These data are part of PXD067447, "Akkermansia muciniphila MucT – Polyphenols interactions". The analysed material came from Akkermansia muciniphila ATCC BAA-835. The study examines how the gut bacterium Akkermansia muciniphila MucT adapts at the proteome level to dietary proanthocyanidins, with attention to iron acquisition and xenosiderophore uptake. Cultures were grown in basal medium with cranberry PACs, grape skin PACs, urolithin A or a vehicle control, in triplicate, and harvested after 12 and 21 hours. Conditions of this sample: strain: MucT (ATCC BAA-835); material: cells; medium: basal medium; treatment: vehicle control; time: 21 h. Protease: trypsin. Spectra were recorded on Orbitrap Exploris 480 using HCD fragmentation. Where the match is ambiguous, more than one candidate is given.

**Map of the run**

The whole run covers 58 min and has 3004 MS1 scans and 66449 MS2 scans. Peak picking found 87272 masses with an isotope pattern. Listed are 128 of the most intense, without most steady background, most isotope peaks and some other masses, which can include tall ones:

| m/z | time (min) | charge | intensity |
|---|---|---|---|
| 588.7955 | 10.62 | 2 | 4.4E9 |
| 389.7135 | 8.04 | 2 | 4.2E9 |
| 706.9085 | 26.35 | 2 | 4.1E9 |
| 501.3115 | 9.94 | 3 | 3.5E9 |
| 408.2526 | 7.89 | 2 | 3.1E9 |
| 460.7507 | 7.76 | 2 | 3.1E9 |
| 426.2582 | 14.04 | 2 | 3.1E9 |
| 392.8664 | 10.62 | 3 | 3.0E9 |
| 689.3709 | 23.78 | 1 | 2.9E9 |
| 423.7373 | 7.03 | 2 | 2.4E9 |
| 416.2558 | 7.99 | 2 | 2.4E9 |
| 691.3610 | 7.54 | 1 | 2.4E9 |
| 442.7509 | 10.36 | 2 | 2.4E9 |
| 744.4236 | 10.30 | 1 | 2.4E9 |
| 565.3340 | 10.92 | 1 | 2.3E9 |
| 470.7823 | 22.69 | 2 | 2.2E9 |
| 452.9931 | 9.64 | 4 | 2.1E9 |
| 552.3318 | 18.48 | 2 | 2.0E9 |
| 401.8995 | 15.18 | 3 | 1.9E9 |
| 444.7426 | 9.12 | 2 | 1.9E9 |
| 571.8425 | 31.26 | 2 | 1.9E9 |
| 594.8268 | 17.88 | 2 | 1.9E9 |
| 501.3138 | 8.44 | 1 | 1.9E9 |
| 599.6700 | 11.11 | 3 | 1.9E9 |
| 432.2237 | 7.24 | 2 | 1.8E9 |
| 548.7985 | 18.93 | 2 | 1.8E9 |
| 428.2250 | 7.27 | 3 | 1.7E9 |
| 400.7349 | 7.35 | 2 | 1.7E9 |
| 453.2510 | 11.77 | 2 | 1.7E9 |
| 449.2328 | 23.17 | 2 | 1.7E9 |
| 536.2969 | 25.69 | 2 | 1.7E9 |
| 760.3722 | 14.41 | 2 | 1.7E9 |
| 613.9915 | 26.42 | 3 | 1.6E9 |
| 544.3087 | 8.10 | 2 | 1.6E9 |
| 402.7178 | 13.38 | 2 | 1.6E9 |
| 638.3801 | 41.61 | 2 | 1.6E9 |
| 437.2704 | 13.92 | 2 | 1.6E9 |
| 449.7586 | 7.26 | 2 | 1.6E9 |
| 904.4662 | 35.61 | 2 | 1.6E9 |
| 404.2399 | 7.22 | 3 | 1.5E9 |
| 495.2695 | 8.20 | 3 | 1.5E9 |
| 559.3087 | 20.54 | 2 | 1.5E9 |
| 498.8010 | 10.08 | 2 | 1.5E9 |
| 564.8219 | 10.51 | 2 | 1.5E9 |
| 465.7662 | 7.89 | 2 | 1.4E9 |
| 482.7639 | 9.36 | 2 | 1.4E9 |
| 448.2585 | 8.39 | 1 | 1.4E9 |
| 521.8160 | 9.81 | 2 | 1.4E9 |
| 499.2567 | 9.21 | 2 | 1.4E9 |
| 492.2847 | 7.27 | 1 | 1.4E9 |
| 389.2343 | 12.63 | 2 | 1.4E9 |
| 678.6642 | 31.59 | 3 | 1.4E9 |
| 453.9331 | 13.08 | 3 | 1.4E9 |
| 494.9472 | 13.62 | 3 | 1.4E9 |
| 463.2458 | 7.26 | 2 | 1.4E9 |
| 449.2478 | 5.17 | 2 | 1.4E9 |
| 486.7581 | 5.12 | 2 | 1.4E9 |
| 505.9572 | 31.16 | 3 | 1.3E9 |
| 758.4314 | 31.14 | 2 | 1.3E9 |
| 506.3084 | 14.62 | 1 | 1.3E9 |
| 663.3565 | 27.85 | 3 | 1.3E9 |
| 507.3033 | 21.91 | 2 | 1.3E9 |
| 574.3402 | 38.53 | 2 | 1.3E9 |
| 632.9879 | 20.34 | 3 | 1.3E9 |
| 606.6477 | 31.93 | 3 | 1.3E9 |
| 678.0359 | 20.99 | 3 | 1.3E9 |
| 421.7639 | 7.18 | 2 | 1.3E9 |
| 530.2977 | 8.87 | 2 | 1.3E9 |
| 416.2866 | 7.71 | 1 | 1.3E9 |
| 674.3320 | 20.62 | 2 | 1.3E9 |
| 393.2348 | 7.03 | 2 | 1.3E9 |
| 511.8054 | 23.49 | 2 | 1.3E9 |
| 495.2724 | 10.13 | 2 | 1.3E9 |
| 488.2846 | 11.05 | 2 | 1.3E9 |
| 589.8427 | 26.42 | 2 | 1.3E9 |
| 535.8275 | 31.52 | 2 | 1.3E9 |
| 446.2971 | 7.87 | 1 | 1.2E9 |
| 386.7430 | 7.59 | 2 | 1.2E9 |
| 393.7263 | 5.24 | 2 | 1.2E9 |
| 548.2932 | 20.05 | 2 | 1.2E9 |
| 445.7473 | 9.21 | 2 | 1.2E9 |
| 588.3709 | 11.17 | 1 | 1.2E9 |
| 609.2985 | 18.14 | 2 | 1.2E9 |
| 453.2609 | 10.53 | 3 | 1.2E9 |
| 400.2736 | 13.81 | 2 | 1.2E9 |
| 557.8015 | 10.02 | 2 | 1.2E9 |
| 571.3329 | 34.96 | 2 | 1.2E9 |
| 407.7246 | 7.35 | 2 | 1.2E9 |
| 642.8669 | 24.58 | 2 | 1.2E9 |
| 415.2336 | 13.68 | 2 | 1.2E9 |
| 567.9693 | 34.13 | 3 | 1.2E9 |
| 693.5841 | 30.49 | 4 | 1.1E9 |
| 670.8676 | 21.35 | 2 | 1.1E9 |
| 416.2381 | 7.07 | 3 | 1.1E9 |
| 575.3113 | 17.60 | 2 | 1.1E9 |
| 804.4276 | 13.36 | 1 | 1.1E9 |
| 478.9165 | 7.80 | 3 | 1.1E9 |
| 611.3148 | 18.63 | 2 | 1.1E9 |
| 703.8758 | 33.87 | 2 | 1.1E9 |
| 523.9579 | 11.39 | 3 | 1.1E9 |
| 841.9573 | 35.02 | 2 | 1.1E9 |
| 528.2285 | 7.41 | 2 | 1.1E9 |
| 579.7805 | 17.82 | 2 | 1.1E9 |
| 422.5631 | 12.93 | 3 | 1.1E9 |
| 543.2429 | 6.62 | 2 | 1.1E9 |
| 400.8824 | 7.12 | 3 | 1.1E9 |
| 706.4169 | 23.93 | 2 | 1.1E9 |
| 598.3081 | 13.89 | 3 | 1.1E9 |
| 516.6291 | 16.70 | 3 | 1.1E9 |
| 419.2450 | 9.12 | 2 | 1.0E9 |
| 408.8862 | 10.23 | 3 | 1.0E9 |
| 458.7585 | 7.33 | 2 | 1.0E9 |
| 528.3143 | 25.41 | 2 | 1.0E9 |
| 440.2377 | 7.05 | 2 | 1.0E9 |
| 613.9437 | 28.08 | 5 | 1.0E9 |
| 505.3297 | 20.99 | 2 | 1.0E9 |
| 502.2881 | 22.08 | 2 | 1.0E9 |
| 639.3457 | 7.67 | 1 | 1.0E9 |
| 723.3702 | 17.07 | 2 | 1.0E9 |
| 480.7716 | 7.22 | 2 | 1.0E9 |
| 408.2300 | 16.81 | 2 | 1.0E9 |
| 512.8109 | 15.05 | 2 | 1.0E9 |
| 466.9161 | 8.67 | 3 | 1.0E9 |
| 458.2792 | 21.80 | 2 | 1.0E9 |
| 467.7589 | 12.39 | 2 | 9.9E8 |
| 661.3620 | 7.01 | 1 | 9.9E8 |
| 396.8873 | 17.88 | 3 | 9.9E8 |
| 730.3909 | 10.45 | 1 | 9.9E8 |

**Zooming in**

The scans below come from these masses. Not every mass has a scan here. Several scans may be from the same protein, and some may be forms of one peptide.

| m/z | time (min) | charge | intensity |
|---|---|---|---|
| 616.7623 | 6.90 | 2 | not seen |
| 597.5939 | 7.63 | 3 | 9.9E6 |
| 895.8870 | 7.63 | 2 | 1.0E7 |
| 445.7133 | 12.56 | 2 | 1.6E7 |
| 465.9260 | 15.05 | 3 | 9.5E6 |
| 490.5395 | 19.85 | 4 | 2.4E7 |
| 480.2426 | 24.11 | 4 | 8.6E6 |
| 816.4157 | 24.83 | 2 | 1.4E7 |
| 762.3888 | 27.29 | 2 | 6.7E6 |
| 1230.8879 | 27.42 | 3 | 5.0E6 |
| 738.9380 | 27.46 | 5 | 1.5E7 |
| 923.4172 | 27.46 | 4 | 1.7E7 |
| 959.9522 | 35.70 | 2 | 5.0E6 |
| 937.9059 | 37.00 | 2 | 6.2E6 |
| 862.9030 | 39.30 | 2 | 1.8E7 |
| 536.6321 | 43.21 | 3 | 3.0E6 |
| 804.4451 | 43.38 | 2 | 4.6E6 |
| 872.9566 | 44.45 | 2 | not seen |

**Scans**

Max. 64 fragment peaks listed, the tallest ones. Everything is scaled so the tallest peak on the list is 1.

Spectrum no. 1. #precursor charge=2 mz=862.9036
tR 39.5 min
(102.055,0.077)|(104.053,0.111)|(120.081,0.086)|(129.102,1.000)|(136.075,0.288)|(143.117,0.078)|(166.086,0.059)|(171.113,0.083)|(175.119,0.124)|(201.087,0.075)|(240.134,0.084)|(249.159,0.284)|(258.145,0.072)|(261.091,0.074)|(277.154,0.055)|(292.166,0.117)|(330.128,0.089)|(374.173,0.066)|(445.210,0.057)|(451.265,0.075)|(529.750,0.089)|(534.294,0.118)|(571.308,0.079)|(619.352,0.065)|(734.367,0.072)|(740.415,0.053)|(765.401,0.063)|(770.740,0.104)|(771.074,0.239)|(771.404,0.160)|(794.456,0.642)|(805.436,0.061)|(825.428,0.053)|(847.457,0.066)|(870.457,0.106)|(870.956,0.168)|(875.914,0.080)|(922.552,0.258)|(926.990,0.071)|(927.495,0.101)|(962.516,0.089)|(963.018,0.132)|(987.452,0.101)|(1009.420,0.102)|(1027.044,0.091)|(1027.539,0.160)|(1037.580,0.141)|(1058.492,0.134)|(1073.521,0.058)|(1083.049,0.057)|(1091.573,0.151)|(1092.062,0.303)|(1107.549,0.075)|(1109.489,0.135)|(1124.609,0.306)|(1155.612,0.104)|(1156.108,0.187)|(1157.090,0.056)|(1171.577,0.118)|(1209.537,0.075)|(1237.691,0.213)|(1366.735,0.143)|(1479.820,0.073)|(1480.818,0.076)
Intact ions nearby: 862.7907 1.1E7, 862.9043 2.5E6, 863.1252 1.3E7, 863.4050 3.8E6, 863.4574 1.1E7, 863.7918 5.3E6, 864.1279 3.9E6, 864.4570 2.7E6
Ranked matches:
* SMPSREEAVALMAEGF, probability 0.90
From: PfkB domain protein (Amuc_0075, B2ULD1)
Peak annotations: b10 at 1058.492, b11 at 1171.577, M immonium at 104.053, b9 at 987.452, b10 2+ at 529.750, F immonium at 120.081, E immonium at 102.055, y1 at 166.086
Looks chimeric with: LYKEEAIMELELSDKPFVLYR, 3+, precursor 862.80. Ions: y1 at 175.119, b2 at 277.154, y3 at 451.265, b4 at 534.294, b6 at 734.367, y6 at 794.456, b7 at 847.457, y7 at 922.552, y8 at 1037.580, y9 at 1124.609, y10 at 1237.691, y11 at 1366.735, y12 at 1479.820

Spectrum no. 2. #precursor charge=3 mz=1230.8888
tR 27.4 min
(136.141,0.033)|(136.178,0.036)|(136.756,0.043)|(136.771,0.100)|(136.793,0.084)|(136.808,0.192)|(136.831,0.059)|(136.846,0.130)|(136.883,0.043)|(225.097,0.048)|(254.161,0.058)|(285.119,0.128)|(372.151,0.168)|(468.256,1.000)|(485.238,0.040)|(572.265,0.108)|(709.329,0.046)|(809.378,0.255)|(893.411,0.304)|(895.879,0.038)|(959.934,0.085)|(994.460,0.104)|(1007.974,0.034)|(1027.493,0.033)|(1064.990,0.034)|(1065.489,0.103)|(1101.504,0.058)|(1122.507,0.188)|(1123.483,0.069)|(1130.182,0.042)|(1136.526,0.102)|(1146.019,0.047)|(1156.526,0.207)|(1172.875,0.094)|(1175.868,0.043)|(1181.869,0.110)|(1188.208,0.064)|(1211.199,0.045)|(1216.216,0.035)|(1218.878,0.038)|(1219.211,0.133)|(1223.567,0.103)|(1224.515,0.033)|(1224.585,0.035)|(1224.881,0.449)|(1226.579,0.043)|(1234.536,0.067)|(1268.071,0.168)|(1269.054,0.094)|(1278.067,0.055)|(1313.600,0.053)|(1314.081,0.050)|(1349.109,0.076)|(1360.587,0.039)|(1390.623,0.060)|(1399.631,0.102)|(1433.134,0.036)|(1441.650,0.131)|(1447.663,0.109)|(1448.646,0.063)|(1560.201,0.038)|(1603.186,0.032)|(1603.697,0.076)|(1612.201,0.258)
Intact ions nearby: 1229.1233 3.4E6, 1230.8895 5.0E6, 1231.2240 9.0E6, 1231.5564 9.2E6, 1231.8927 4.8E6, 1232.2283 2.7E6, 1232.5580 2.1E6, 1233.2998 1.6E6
Ranked matches:
* RPVDPEDAFEPFGWEKNNDSHSAATPSHSISHE, probability 0.99
From: Amino acid permease-associated region (Amuc_0037, B2UL95)
Peak annotations: b4 at 468.256, parent-H2O 3+ at 1224.881, y8 at 893.411, y29 2+ at 1612.201, b7 at 809.378, b10 at 1156.526, b19 2+ at 1122.507, y3 at 372.151, y23 2+ at 1268.071, y26 2+ at 1441.650, y2 at 285.119, y14 at 1447.663, y5 at 572.265, y9 at 994.460, y10 at 1065.489, y12 at 1223.567, y11 at 1136.526, b25 2+ at 1399.631, b22-H2O 2+ at 1269.054, y18 2+ at 959.934, b29 2+ at 1603.697, b24 2+ at 1349.109, b21 2+ at 1234.536, b25-H2O 2+ at 1390.623, b2 at 254.161, b22 2+ at 1278.067, b23 2+ at 1313.600, int. SH at 225.097, y21 2+ at 1146.019, y6 at 709.329, y4 at 485.238, y17 2+ at 895.879, b28 2+ at 1560.201, y26-NH3 2+ at 1433.134, b18 2+ at 1064.990, b17 2+ at 1007.974, b9 at 1027.493, y29-H2O 2+ at 1603.186

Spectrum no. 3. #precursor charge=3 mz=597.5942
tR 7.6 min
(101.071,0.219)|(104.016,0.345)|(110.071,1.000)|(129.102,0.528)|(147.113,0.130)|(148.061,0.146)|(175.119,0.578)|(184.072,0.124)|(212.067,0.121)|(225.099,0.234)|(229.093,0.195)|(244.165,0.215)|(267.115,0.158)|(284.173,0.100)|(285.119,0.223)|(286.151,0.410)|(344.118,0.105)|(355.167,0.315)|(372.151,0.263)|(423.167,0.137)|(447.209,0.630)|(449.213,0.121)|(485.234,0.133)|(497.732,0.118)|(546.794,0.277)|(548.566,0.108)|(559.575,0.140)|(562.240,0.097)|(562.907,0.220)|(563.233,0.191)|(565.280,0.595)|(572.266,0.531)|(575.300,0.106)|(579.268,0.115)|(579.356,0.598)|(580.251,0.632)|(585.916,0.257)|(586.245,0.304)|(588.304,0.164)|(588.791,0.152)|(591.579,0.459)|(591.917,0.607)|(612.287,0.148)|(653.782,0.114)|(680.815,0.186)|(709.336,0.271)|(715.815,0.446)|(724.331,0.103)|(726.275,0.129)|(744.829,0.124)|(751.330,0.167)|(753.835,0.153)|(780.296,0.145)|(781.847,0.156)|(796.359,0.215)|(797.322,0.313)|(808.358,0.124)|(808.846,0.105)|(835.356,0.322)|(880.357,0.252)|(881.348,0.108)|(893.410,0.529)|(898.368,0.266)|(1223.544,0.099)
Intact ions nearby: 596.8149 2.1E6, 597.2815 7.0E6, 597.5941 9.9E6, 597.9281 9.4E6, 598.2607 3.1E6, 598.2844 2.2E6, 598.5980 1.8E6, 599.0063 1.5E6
Compared with scan 2, this peptide measures about 1899.88 Da lighter. Shared peaks include scan 2's y2, y3, y4, y5, y6 and y8.
Ranked matches:
* NNDSHSAATPSHSISHE, probability 0.99
From: Amino acid permease-associated region (Amuc_0037, B2UL95)
Peak annotations: H immonium at 110.071, y8 2+ at 447.209, parent-NH3 3+ at 591.917, y5 at 572.266, y8 at 893.410, y6 2+ at 355.167, b8 at 797.322, y6 at 709.336, b9 at 898.368, y3 at 372.151, b9-H2O at 880.357, int. SH at 225.099, y2 at 285.119, y7 at 796.359, b2 at 229.093, y13 2+ at 680.815, y15 2+ at 781.847, b15 2+ at 753.835, y12 2+ at 612.287, y1 at 148.061, b8-NH3 at 780.296, y4 at 485.234, b7 at 726.275, b15-H2O 2+ at 744.829, b2-NH3 at 212.067, y9 2+ at 497.732, b13 2+ at 653.782, b9-NH3 at 881.348, b3 at 344.118, y14 2+ at 724.331

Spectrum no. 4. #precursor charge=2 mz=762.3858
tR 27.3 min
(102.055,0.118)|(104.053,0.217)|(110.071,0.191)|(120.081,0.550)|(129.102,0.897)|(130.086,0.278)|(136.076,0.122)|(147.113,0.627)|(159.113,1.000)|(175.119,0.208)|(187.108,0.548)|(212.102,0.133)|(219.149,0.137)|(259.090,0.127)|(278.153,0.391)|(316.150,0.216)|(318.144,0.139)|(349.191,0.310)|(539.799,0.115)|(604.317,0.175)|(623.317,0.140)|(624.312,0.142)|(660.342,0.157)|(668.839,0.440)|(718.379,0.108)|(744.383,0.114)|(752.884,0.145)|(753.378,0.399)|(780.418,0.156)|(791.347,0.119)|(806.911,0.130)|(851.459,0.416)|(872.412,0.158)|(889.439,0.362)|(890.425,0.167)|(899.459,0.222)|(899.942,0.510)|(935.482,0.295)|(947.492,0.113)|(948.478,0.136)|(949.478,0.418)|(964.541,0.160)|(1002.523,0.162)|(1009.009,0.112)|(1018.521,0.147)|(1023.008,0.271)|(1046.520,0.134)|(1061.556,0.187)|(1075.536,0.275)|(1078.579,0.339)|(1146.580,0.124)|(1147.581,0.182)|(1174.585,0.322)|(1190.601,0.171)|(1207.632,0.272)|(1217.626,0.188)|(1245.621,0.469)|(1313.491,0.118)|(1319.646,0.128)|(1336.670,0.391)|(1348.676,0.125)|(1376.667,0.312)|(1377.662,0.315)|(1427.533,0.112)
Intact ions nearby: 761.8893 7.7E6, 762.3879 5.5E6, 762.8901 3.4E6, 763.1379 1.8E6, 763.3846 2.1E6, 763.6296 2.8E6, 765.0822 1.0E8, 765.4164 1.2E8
Ranked matches:
* SVEENLARFQAMK selected as M+1, probability 0.90
Peak annotations: a2 at 159.113, y1-H2O at 129.102, y1 at 147.113, F immonium at 120.081, b2 at 187.108, b11 at 1245.621, y11 2+ at 668.839, y7 at 851.459, parent-NH3 2+ at 753.378, y11 at 1336.670, y2 at 278.153, y9 at 1078.579, b10 at 1174.585, b12 13C at 1377.662, b12 at 1376.667, y3 at 349.191, y1-NH3 at 130.086, y10 at 1207.632, b8 at 899.459, M immonium at 104.053, b3 at 316.150, a11 at 1217.626, y9-NH3 at 1061.556, y10 2+ at 604.317, y10-NH3 at 1190.601, y8 at 964.541, y6 at 780.418, parent-H2O 2+ at 752.884, y5 at 624.312, b11 2+ at 623.317, b9 at 1046.520, y11-NH3 at 1319.646, int. EE at 259.090, a12 at 1348.676, E immonium at 102.055, y9 2+ at 539.799, y12 2+ at 718.379

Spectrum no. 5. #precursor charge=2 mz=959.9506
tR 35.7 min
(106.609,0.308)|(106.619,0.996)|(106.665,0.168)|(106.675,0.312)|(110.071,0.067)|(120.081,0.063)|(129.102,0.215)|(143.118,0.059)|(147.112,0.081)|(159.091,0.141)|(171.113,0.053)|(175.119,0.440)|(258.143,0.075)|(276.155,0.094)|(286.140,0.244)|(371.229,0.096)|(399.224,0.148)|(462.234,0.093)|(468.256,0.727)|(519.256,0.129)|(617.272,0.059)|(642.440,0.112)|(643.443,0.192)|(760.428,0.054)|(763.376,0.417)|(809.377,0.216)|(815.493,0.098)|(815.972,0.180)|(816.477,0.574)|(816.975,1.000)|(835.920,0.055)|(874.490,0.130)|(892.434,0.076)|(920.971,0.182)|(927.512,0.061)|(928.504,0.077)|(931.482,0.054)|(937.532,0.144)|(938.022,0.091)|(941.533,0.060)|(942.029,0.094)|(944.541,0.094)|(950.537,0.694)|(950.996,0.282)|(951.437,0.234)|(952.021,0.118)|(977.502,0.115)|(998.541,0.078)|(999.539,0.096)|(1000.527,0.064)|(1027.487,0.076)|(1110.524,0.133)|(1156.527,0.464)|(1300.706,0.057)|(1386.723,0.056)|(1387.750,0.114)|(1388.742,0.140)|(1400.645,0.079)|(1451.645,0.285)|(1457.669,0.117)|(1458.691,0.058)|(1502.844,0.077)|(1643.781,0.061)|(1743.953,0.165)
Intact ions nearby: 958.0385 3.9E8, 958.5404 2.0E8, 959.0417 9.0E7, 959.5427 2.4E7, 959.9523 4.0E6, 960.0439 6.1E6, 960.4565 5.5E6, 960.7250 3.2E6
Relative to scan 2, this peptide measures about 1771.76 Da lighter. Recurring here: scan 2's b4, b7, b9 and b10.
Ranked matches:
* RPVDPEDAFEPFGWEK, probability 0.99
From: Amino acid permease-associated region (Amuc_0037, B2UL95)
Peak annotations: b4 at 468.256, b10 at 1156.527, y6 at 763.376, y12 at 1451.645, parent-NH3 2+ at 951.437, b7 at 809.377, y1-H2O at 129.102, W immonium at 159.091, y9 at 1110.524, y4 at 519.256, b13 at 1457.669, y2 at 276.155, y3 at 462.234, y1 at 147.112, b12 at 1400.645, b9 at 1027.487, y2-H2O at 258.143, F immonium at 120.081, int. PFGWE at 617.272

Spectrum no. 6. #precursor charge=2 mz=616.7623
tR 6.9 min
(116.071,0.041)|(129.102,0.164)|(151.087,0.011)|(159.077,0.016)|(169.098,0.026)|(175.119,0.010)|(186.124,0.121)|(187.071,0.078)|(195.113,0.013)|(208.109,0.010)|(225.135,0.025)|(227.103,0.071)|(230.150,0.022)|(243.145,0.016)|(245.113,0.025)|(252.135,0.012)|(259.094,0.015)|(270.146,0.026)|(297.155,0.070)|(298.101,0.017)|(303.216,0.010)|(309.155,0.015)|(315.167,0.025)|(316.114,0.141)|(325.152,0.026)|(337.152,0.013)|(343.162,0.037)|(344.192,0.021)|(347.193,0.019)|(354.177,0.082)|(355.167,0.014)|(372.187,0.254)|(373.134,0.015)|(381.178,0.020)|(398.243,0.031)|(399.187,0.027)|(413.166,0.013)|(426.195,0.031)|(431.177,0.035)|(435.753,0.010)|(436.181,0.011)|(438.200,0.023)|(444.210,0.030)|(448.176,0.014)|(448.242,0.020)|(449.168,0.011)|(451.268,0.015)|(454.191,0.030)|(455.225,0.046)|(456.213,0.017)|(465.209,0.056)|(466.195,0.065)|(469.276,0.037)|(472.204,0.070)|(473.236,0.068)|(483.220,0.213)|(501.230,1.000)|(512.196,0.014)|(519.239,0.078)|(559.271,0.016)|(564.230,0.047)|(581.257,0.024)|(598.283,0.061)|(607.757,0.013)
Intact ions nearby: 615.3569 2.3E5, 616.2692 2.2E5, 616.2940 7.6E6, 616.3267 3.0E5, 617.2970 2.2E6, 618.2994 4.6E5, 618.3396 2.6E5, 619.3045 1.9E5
Ranked matches: no reliable match

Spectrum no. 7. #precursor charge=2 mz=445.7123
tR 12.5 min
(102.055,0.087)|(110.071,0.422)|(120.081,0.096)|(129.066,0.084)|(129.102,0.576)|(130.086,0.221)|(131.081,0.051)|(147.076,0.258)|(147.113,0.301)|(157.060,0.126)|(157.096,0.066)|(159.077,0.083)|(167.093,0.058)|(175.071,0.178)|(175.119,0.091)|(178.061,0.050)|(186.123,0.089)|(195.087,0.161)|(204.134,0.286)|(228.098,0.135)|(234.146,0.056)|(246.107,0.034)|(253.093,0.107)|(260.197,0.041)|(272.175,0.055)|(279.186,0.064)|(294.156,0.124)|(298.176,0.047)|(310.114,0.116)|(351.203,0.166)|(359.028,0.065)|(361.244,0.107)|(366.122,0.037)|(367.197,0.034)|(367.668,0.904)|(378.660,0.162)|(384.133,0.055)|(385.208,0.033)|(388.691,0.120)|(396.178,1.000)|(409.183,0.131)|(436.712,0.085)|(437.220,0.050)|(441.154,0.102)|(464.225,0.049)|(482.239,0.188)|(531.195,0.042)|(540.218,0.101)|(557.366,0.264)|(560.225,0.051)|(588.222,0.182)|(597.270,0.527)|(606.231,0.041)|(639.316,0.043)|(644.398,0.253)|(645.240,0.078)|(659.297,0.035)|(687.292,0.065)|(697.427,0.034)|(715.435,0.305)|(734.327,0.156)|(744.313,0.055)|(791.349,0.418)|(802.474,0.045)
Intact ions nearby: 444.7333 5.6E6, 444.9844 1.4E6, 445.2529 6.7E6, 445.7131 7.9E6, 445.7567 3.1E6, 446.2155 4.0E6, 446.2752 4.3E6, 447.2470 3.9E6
Ranked matches:
* VGHDMFGK, probability 0.99
From: PfkB domain protein (Amuc_0075, B2ULD1)
Peak annotations: y7 2+ at 396.178, y6 2+ at 367.668, a2 at 129.102, y5 at 597.270, H immonium at 110.071, y7 at 791.349, y1 at 147.113, y2 at 204.134, y1-NH3 at 130.086, y4 at 482.239, y3 at 351.203, int. GH at 195.087, y6 at 734.327, b4 at 409.183, b3 at 294.156, int. GHD at 310.114, int. HD at 253.093, int. GHDM at 441.154, b5 at 540.218, F immonium at 120.081, y2-H2O at 186.123, b2 at 157.096, b6 at 687.292, int. GH-CO at 167.093, b7 at 744.313, int. HDM at 384.133, a6 at 659.297
Looks chimeric with: SSASPVTIK, 2+, precursor 445.25. Ions: b2 at 175.071, b3 at 246.107, y2 at 260.197, y3 at 361.244, y5 at 557.366, y6 at 644.398, y7 at 715.435

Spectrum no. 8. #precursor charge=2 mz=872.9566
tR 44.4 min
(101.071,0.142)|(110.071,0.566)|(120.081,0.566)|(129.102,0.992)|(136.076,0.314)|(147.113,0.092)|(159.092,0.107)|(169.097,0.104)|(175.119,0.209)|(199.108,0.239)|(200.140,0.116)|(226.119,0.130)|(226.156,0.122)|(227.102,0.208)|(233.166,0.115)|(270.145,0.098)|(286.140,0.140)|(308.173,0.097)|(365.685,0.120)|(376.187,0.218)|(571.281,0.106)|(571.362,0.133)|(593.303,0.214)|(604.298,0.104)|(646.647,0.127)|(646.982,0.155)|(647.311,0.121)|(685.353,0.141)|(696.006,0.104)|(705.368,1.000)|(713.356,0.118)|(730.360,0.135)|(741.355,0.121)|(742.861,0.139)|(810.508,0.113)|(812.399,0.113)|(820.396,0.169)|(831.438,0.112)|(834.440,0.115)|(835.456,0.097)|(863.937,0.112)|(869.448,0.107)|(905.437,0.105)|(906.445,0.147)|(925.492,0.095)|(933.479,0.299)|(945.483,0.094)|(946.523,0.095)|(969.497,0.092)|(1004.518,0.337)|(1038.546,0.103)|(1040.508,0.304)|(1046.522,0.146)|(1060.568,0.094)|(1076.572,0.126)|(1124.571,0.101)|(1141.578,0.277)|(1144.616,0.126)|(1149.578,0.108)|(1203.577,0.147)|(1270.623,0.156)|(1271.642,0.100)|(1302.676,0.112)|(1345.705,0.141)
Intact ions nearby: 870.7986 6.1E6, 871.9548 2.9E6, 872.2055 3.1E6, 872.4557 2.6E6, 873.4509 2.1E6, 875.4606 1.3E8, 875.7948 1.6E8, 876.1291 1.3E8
Ranked matches: not identified

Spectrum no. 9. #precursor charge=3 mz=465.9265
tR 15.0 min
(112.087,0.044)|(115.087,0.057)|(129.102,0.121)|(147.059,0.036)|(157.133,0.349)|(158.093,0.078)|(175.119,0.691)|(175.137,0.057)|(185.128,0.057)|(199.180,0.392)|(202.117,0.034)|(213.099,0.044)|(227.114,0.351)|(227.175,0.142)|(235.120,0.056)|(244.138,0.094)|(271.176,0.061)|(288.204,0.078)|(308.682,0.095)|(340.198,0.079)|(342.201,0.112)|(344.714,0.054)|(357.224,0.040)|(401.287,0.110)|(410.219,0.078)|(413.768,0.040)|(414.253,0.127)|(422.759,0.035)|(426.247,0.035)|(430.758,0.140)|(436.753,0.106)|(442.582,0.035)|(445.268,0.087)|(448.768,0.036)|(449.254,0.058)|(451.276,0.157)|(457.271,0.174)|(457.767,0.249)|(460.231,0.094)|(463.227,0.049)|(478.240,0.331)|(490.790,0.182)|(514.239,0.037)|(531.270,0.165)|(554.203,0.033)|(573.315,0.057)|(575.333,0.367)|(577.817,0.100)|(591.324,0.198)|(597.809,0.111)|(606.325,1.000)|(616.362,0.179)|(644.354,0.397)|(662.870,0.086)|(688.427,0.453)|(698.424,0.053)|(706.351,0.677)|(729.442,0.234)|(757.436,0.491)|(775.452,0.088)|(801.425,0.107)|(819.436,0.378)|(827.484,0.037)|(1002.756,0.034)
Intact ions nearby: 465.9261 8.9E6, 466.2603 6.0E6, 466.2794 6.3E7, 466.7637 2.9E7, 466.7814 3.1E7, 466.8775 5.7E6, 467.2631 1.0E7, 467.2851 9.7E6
Ranked matches: unassigned

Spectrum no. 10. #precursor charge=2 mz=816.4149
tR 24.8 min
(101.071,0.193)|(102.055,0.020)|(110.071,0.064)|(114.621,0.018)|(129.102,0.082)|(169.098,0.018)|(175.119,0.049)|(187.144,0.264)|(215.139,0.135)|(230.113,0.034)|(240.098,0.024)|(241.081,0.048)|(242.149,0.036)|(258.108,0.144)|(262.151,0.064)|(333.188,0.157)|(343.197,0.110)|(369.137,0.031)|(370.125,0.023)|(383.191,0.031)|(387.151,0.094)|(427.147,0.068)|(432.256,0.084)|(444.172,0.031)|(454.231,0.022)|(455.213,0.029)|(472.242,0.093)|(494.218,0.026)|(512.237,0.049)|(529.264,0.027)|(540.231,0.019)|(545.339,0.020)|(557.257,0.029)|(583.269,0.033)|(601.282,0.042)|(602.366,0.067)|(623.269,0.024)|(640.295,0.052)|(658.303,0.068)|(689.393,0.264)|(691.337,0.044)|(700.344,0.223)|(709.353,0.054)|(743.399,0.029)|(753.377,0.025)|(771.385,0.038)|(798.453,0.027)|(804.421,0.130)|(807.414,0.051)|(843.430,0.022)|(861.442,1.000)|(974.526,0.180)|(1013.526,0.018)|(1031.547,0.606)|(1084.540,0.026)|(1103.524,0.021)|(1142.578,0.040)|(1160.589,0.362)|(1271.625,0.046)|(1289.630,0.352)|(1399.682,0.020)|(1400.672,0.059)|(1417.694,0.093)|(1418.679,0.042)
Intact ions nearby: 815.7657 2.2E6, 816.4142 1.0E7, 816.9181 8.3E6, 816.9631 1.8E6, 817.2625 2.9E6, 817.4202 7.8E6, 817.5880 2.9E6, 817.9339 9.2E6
Ranked matches:
* TLQEEGIGDSGLVASR, probability 0.99
From: PfkB domain protein (Amuc_0075, B2ULD1)
Peak annotations: y9 at 861.442, y11 at 1031.547, y12 at 1160.589, y13 at 1289.630, y7 at 689.393, a2 at 187.144, y14-H2O 2+ at 700.344, Q immonium at 101.071, y10 at 974.526, y3 at 333.188, int. QE at 258.108, b2 at 215.139, y8 at 804.421, b3 at 343.197, int. QEE at 387.151, y14 at 1417.694, b4 at 472.242, y4 at 432.256, b6 at 658.303, y6 at 602.366, y2 at 262.151, y14-NH3 at 1400.672, y14 2+ at 709.353, b6-H2O at 640.295, parent-H2O 2+ at 807.414, y1 at 175.119, y13-H2O at 1271.625, b5 at 601.282, y12-H2O at 1142.578, b7 at 771.385, int. LQ at 242.149, int. QE-CO at 230.113, b5-H2O at 583.269, int. QEEG at 444.172, int. QEE-H2O at 369.137, b4-NH3 at 455.213, b7-H2O at 753.377, int. QE-H2O at 240.098, b4-H2O at 454.231, y9-H2O at 843.430, E immonium at 102.055, y14-H2O at 1399.682, y5 at 545.339

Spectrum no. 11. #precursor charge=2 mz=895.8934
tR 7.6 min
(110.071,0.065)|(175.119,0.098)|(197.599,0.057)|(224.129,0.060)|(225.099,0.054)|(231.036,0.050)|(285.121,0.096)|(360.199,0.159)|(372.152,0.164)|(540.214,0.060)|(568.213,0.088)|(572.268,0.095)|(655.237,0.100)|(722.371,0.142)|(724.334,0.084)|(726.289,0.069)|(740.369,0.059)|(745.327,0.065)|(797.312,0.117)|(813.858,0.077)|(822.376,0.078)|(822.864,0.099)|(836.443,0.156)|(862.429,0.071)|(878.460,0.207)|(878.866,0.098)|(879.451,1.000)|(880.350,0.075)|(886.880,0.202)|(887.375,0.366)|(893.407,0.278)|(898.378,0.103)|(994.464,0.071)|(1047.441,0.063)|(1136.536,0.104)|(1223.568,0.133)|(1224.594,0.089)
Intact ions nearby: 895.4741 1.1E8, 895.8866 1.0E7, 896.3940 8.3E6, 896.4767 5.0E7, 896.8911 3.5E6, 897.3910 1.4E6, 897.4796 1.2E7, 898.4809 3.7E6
The same neutral mass as scan 3, at another charge and at about the same time. Recurring here: scan 3's b7, b8, b9, y2, y3, y5, y8 and y14 2+.
Ranked matches:
* NNDSHSAATPSHSISHE, probability 0.99
From: Amino acid permease-associated region (Amuc_0037, B2UL95)
Peak annotations: parent-NH3 2+ at 887.375, y8 at 893.407, parent-H2O 2+ at 886.880, y3 at 372.152, y12 at 1223.568, b8 at 797.312, y11 at 1136.536, b9 at 898.378, b6 at 655.237, y2 at 285.121, y5 at 572.268, b5 at 568.213, y14 2+ at 724.334, b16 2+ at 822.376, b16-NH3 2+ at 813.858, b9-H2O at 880.350, y9 at 994.464, b7 at 726.289, H immonium at 110.071, b15-NH3 2+ at 745.327, a5 at 540.214, int. SH at 225.099

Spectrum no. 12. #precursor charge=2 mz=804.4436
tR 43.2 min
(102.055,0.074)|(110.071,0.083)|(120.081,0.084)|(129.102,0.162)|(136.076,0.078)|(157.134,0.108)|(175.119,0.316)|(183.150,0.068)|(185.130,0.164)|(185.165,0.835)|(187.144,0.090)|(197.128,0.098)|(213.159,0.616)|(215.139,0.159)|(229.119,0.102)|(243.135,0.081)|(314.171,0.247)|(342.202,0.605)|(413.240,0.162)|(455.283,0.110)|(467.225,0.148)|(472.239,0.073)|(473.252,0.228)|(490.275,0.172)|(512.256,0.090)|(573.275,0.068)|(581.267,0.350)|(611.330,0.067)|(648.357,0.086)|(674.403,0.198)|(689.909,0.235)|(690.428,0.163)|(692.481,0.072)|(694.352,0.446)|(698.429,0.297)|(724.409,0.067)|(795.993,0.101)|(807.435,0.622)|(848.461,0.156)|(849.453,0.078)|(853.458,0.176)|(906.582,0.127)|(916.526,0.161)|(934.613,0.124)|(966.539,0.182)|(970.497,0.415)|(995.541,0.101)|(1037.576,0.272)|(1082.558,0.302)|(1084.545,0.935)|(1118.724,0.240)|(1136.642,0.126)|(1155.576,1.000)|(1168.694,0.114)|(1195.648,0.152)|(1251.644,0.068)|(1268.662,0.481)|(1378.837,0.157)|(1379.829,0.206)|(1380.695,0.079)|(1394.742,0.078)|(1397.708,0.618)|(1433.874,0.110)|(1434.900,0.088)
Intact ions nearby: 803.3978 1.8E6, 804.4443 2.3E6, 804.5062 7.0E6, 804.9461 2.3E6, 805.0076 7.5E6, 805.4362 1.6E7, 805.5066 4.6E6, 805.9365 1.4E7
Ranked matches:
* LTAGEVALELVEHAR, probability 0.90
From: PfkB domain protein (Amuc_0075, B2ULD1)
Peak annotations: y1 at 175.119, y9 at 1037.576, y8 at 966.539, y7 at 853.458, b2 at 215.139, y10 at 1136.642, b2-H2O at 197.128, y4 at 512.256, a2 at 187.144, H immonium at 110.071, E immonium at 102.055, b5 at 472.239, y5 at 611.330, y6 at 724.409
Looks chimeric with: LVELANYLLNREY, 2+, precursor 805.44. Ions: b2 at 213.159, b3 at 342.202, b4 at 455.283, y3 at 467.225, y4 at 581.267, y5 at 694.352, y6 at 807.435, y7 at 970.497, y8 at 1084.545, y9 at 1155.576, y10 at 1268.662, y11 at 1397.708

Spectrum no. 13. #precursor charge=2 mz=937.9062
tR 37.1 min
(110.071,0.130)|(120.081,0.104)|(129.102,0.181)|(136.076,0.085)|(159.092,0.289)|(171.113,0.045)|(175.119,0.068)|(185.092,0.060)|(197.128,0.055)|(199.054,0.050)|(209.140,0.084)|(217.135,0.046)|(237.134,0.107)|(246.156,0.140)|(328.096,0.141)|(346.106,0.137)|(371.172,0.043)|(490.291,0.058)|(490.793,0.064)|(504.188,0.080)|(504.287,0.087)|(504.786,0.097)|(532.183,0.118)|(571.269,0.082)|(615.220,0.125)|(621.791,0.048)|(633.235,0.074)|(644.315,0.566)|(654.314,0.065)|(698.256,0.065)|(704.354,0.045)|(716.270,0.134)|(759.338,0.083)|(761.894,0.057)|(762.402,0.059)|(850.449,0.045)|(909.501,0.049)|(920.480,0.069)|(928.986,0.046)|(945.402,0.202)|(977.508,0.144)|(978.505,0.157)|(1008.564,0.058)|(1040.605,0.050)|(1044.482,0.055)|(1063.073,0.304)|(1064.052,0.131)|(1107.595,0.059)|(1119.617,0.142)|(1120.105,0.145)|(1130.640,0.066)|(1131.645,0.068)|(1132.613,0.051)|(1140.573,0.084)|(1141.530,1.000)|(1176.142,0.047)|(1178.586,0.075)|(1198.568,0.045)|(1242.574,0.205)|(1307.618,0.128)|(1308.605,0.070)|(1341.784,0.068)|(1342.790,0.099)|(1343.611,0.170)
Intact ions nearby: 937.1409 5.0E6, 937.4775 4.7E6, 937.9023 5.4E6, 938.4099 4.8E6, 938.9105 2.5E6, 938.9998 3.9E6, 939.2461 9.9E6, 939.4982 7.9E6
Ranked matches: not identified

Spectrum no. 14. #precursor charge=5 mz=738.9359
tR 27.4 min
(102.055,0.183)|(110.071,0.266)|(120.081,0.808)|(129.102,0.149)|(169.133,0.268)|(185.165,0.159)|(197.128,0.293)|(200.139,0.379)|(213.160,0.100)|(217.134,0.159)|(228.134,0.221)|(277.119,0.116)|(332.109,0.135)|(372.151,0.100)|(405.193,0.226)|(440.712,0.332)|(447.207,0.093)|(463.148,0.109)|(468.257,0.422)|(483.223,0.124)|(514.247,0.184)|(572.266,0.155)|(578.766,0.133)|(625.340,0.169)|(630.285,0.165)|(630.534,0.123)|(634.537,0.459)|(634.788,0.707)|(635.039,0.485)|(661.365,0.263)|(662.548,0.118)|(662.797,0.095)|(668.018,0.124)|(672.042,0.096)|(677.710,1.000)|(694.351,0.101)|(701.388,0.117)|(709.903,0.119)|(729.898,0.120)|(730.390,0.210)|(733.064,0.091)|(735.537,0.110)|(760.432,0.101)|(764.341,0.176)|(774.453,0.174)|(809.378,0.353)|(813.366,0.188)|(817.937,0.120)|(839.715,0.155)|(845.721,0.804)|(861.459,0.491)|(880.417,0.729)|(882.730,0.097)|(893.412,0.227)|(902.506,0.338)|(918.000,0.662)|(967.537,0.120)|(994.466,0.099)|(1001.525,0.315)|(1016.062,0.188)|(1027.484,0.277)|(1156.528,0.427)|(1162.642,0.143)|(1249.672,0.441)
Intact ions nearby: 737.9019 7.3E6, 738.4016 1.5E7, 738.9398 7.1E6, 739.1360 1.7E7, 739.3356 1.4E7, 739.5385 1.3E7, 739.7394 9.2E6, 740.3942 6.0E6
The same neutral mass as scan 2, at another charge and at about the same time. Recurring here: scan 2's b4, b7, b9, b10, y3, y5, y8 and y9.
Ranked matches:
* RPVDPEDAFEPFGWEKNNDSHSAATPSHSISHE, probability 0.90
From: Amino acid permease-associated region (Amuc_0037, B2UL95)
Peak annotations: F immonium at 120.081, y23 3+ at 845.721, b8 at 880.417, b10 at 1156.528, b4 at 468.257, b7 at 809.378, b8 2+ at 440.712, b9 at 1027.484, H immonium at 110.071, y8 at 893.412, b7 2+ at 405.193, y22 3+ at 813.366, b9 2+ at 514.247, E immonium at 102.055, y21 3+ at 764.341, y5 at 572.266, b10 2+ at 578.766, y14 3+ at 483.223, parent-NH3 5+ at 735.537, b6 at 694.351, y3 at 372.151, y9 at 994.466, y8 2+ at 447.207
Looks chimeric with: SEDMIQISGTVAAR, 2+, precursor 739.37. Ions: b3 at 332.109, b4 at 463.148, y7 at 661.365, y9 at 902.506

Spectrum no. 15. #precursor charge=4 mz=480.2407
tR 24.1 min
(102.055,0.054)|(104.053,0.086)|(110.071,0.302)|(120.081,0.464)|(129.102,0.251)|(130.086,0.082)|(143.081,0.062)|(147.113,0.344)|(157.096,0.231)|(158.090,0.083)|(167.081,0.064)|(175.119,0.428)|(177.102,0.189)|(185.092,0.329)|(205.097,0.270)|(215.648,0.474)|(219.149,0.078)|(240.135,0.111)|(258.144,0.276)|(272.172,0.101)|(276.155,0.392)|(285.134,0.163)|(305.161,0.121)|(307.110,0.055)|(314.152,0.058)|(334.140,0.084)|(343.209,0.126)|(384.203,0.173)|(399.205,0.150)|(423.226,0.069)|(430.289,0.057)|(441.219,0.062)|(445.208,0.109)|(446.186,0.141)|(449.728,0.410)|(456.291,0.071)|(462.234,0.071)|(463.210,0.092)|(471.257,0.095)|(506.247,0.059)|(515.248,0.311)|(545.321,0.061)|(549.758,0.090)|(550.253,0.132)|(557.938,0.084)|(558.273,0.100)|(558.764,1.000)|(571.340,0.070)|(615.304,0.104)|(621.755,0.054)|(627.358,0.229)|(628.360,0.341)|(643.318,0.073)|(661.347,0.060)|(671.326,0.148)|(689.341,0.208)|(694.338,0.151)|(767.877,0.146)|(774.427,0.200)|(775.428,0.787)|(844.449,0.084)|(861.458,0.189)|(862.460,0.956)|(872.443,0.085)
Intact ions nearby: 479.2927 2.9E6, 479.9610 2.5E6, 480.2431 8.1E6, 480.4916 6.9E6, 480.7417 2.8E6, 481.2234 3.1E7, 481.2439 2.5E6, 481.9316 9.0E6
Ranked matches:
* VFHFGTISMTHDDVRR, probability 0.99
From: PfkB domain protein (Amuc_0075, B2ULD1)
Peak annotations: y9 2+ at 558.764, y3 2+ at 215.648, F immonium at 120.081, y1 at 175.119, y7 2+ at 449.728, y8 2+ at 515.248, H immonium at 110.071, int. FG at 205.097, b6 at 689.341, int. FG-CO at 177.102, b3 at 384.203, int. FH at 285.134, y12 2+ at 694.338, y6 2+ at 399.205, b6-H2O at 671.326, y13 2+ at 767.877, y9-NH3 2+ at 550.253, y10 2+ at 615.304, y14 3+ 13C at 558.273, y9-H2O 2+ at 549.758, M immonium at 104.053, y14 3+ at 557.938, y1-NH3 at 158.090, a2 at 219.149, y5-NH3 at 643.318, y7-NH3 2+ at 441.219, y4 at 545.321, a6 at 661.347, y8-H2O 2+ at 506.247, y3 at 430.289

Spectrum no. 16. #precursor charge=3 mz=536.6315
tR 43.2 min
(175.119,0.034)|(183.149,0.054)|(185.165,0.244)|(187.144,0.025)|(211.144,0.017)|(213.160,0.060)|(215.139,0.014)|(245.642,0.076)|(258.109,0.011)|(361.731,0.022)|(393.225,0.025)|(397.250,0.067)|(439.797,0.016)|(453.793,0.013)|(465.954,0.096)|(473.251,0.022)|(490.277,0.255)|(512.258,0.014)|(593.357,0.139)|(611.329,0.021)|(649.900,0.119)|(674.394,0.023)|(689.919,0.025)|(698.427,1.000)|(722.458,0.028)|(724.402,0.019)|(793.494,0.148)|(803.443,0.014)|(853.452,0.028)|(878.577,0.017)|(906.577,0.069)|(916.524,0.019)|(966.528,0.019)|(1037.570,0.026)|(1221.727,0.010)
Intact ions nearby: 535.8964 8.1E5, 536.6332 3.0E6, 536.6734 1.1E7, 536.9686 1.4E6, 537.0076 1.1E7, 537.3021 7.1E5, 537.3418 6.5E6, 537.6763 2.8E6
The same neutral mass as scan 12, at another charge and at about the same time. The peaks in common include that scan's b2, y1, y4, y5, y6, y7, y8 and y9.
Ranked matches:
* LTAGEVALELVEHAR, probability 0.90
From: PfkB domain protein (Amuc_0075, B2ULD1)
Peak annotations: y1 at 175.119, y7 at 853.452, y9 at 1037.570, a2 at 187.144, y5 at 611.329, y8 at 966.528, y6 at 724.402, y4 at 512.258, b2 at 215.139
Looks chimeric with: VIPILRLEAIPFAR, 3+, precursor 536.67. Ions: b2 at 213.160, y3 at 393.225, y4 at 490.277, y6 at 674.394, y7 at 803.443, y8 at 916.524

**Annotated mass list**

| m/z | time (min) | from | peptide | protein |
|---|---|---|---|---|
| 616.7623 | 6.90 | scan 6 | unknown | - |
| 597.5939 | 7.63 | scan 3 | NNDSHSAATPSHSISHE | Amino acid permease-associated region (B2UL95) |
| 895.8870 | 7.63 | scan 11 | NNDSHSAATPSHSISHE | Amino acid permease-associated region (B2UL95) |
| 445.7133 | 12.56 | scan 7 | VGHDMFGK | PfkB domain protein (B2ULD1) |
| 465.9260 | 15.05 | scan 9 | unknown | - |
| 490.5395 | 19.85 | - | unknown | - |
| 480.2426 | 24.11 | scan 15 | VFHFGTISMTHDDVRR | PfkB domain protein (B2ULD1) |
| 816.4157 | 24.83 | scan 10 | TLQEEGIGDSGLVASR | PfkB domain protein (B2ULD1) |
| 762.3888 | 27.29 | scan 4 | SVEENLARFQAMK selected as M+1 | - |
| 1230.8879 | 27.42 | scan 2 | RPVDPEDAFEPFGWEKNNDSHSAATPSHSISHE | Amino acid permease-associated region (B2UL95) |
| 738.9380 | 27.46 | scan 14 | RPVDPEDAFEPFGWEKNNDSHSAATPSHSISHE | Amino acid permease-associated region (B2UL95) |
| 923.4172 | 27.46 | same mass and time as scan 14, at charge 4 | RPVDPEDAFEPFGWEKNNDSHSAATPSHSISHE | Amino acid permease-associated region (B2UL95) |
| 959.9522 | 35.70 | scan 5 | RPVDPEDAFEPFGWEK | Amino acid permease-associated region (B2UL95) |
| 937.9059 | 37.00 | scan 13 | unknown | - |
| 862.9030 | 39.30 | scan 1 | SMPSREEAVALMAEGF | PfkB domain protein (B2ULD1) |
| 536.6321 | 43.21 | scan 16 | LTAGEVALELVEHAR | PfkB domain protein (B2ULD1) |
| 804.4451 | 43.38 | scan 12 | LTAGEVALELVEHAR | PfkB domain protein (B2ULD1) |
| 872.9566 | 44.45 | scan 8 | unknown | - |

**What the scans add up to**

- Scans 1, 7, 10, 12, 15 and 16: 5 peptides of PfkB domain protein (Amuc_0075, B2ULD1). These scans cover residues 90-97, 102-117, 148-178 and 340-355 of its 355 residues.
- Scans 2, 3, 5, 11 and 14: 3 peptides of Amino acid permease-associated region (Amuc_0037, B2UL95). These scans cover residues 462-494 of its 494 residues.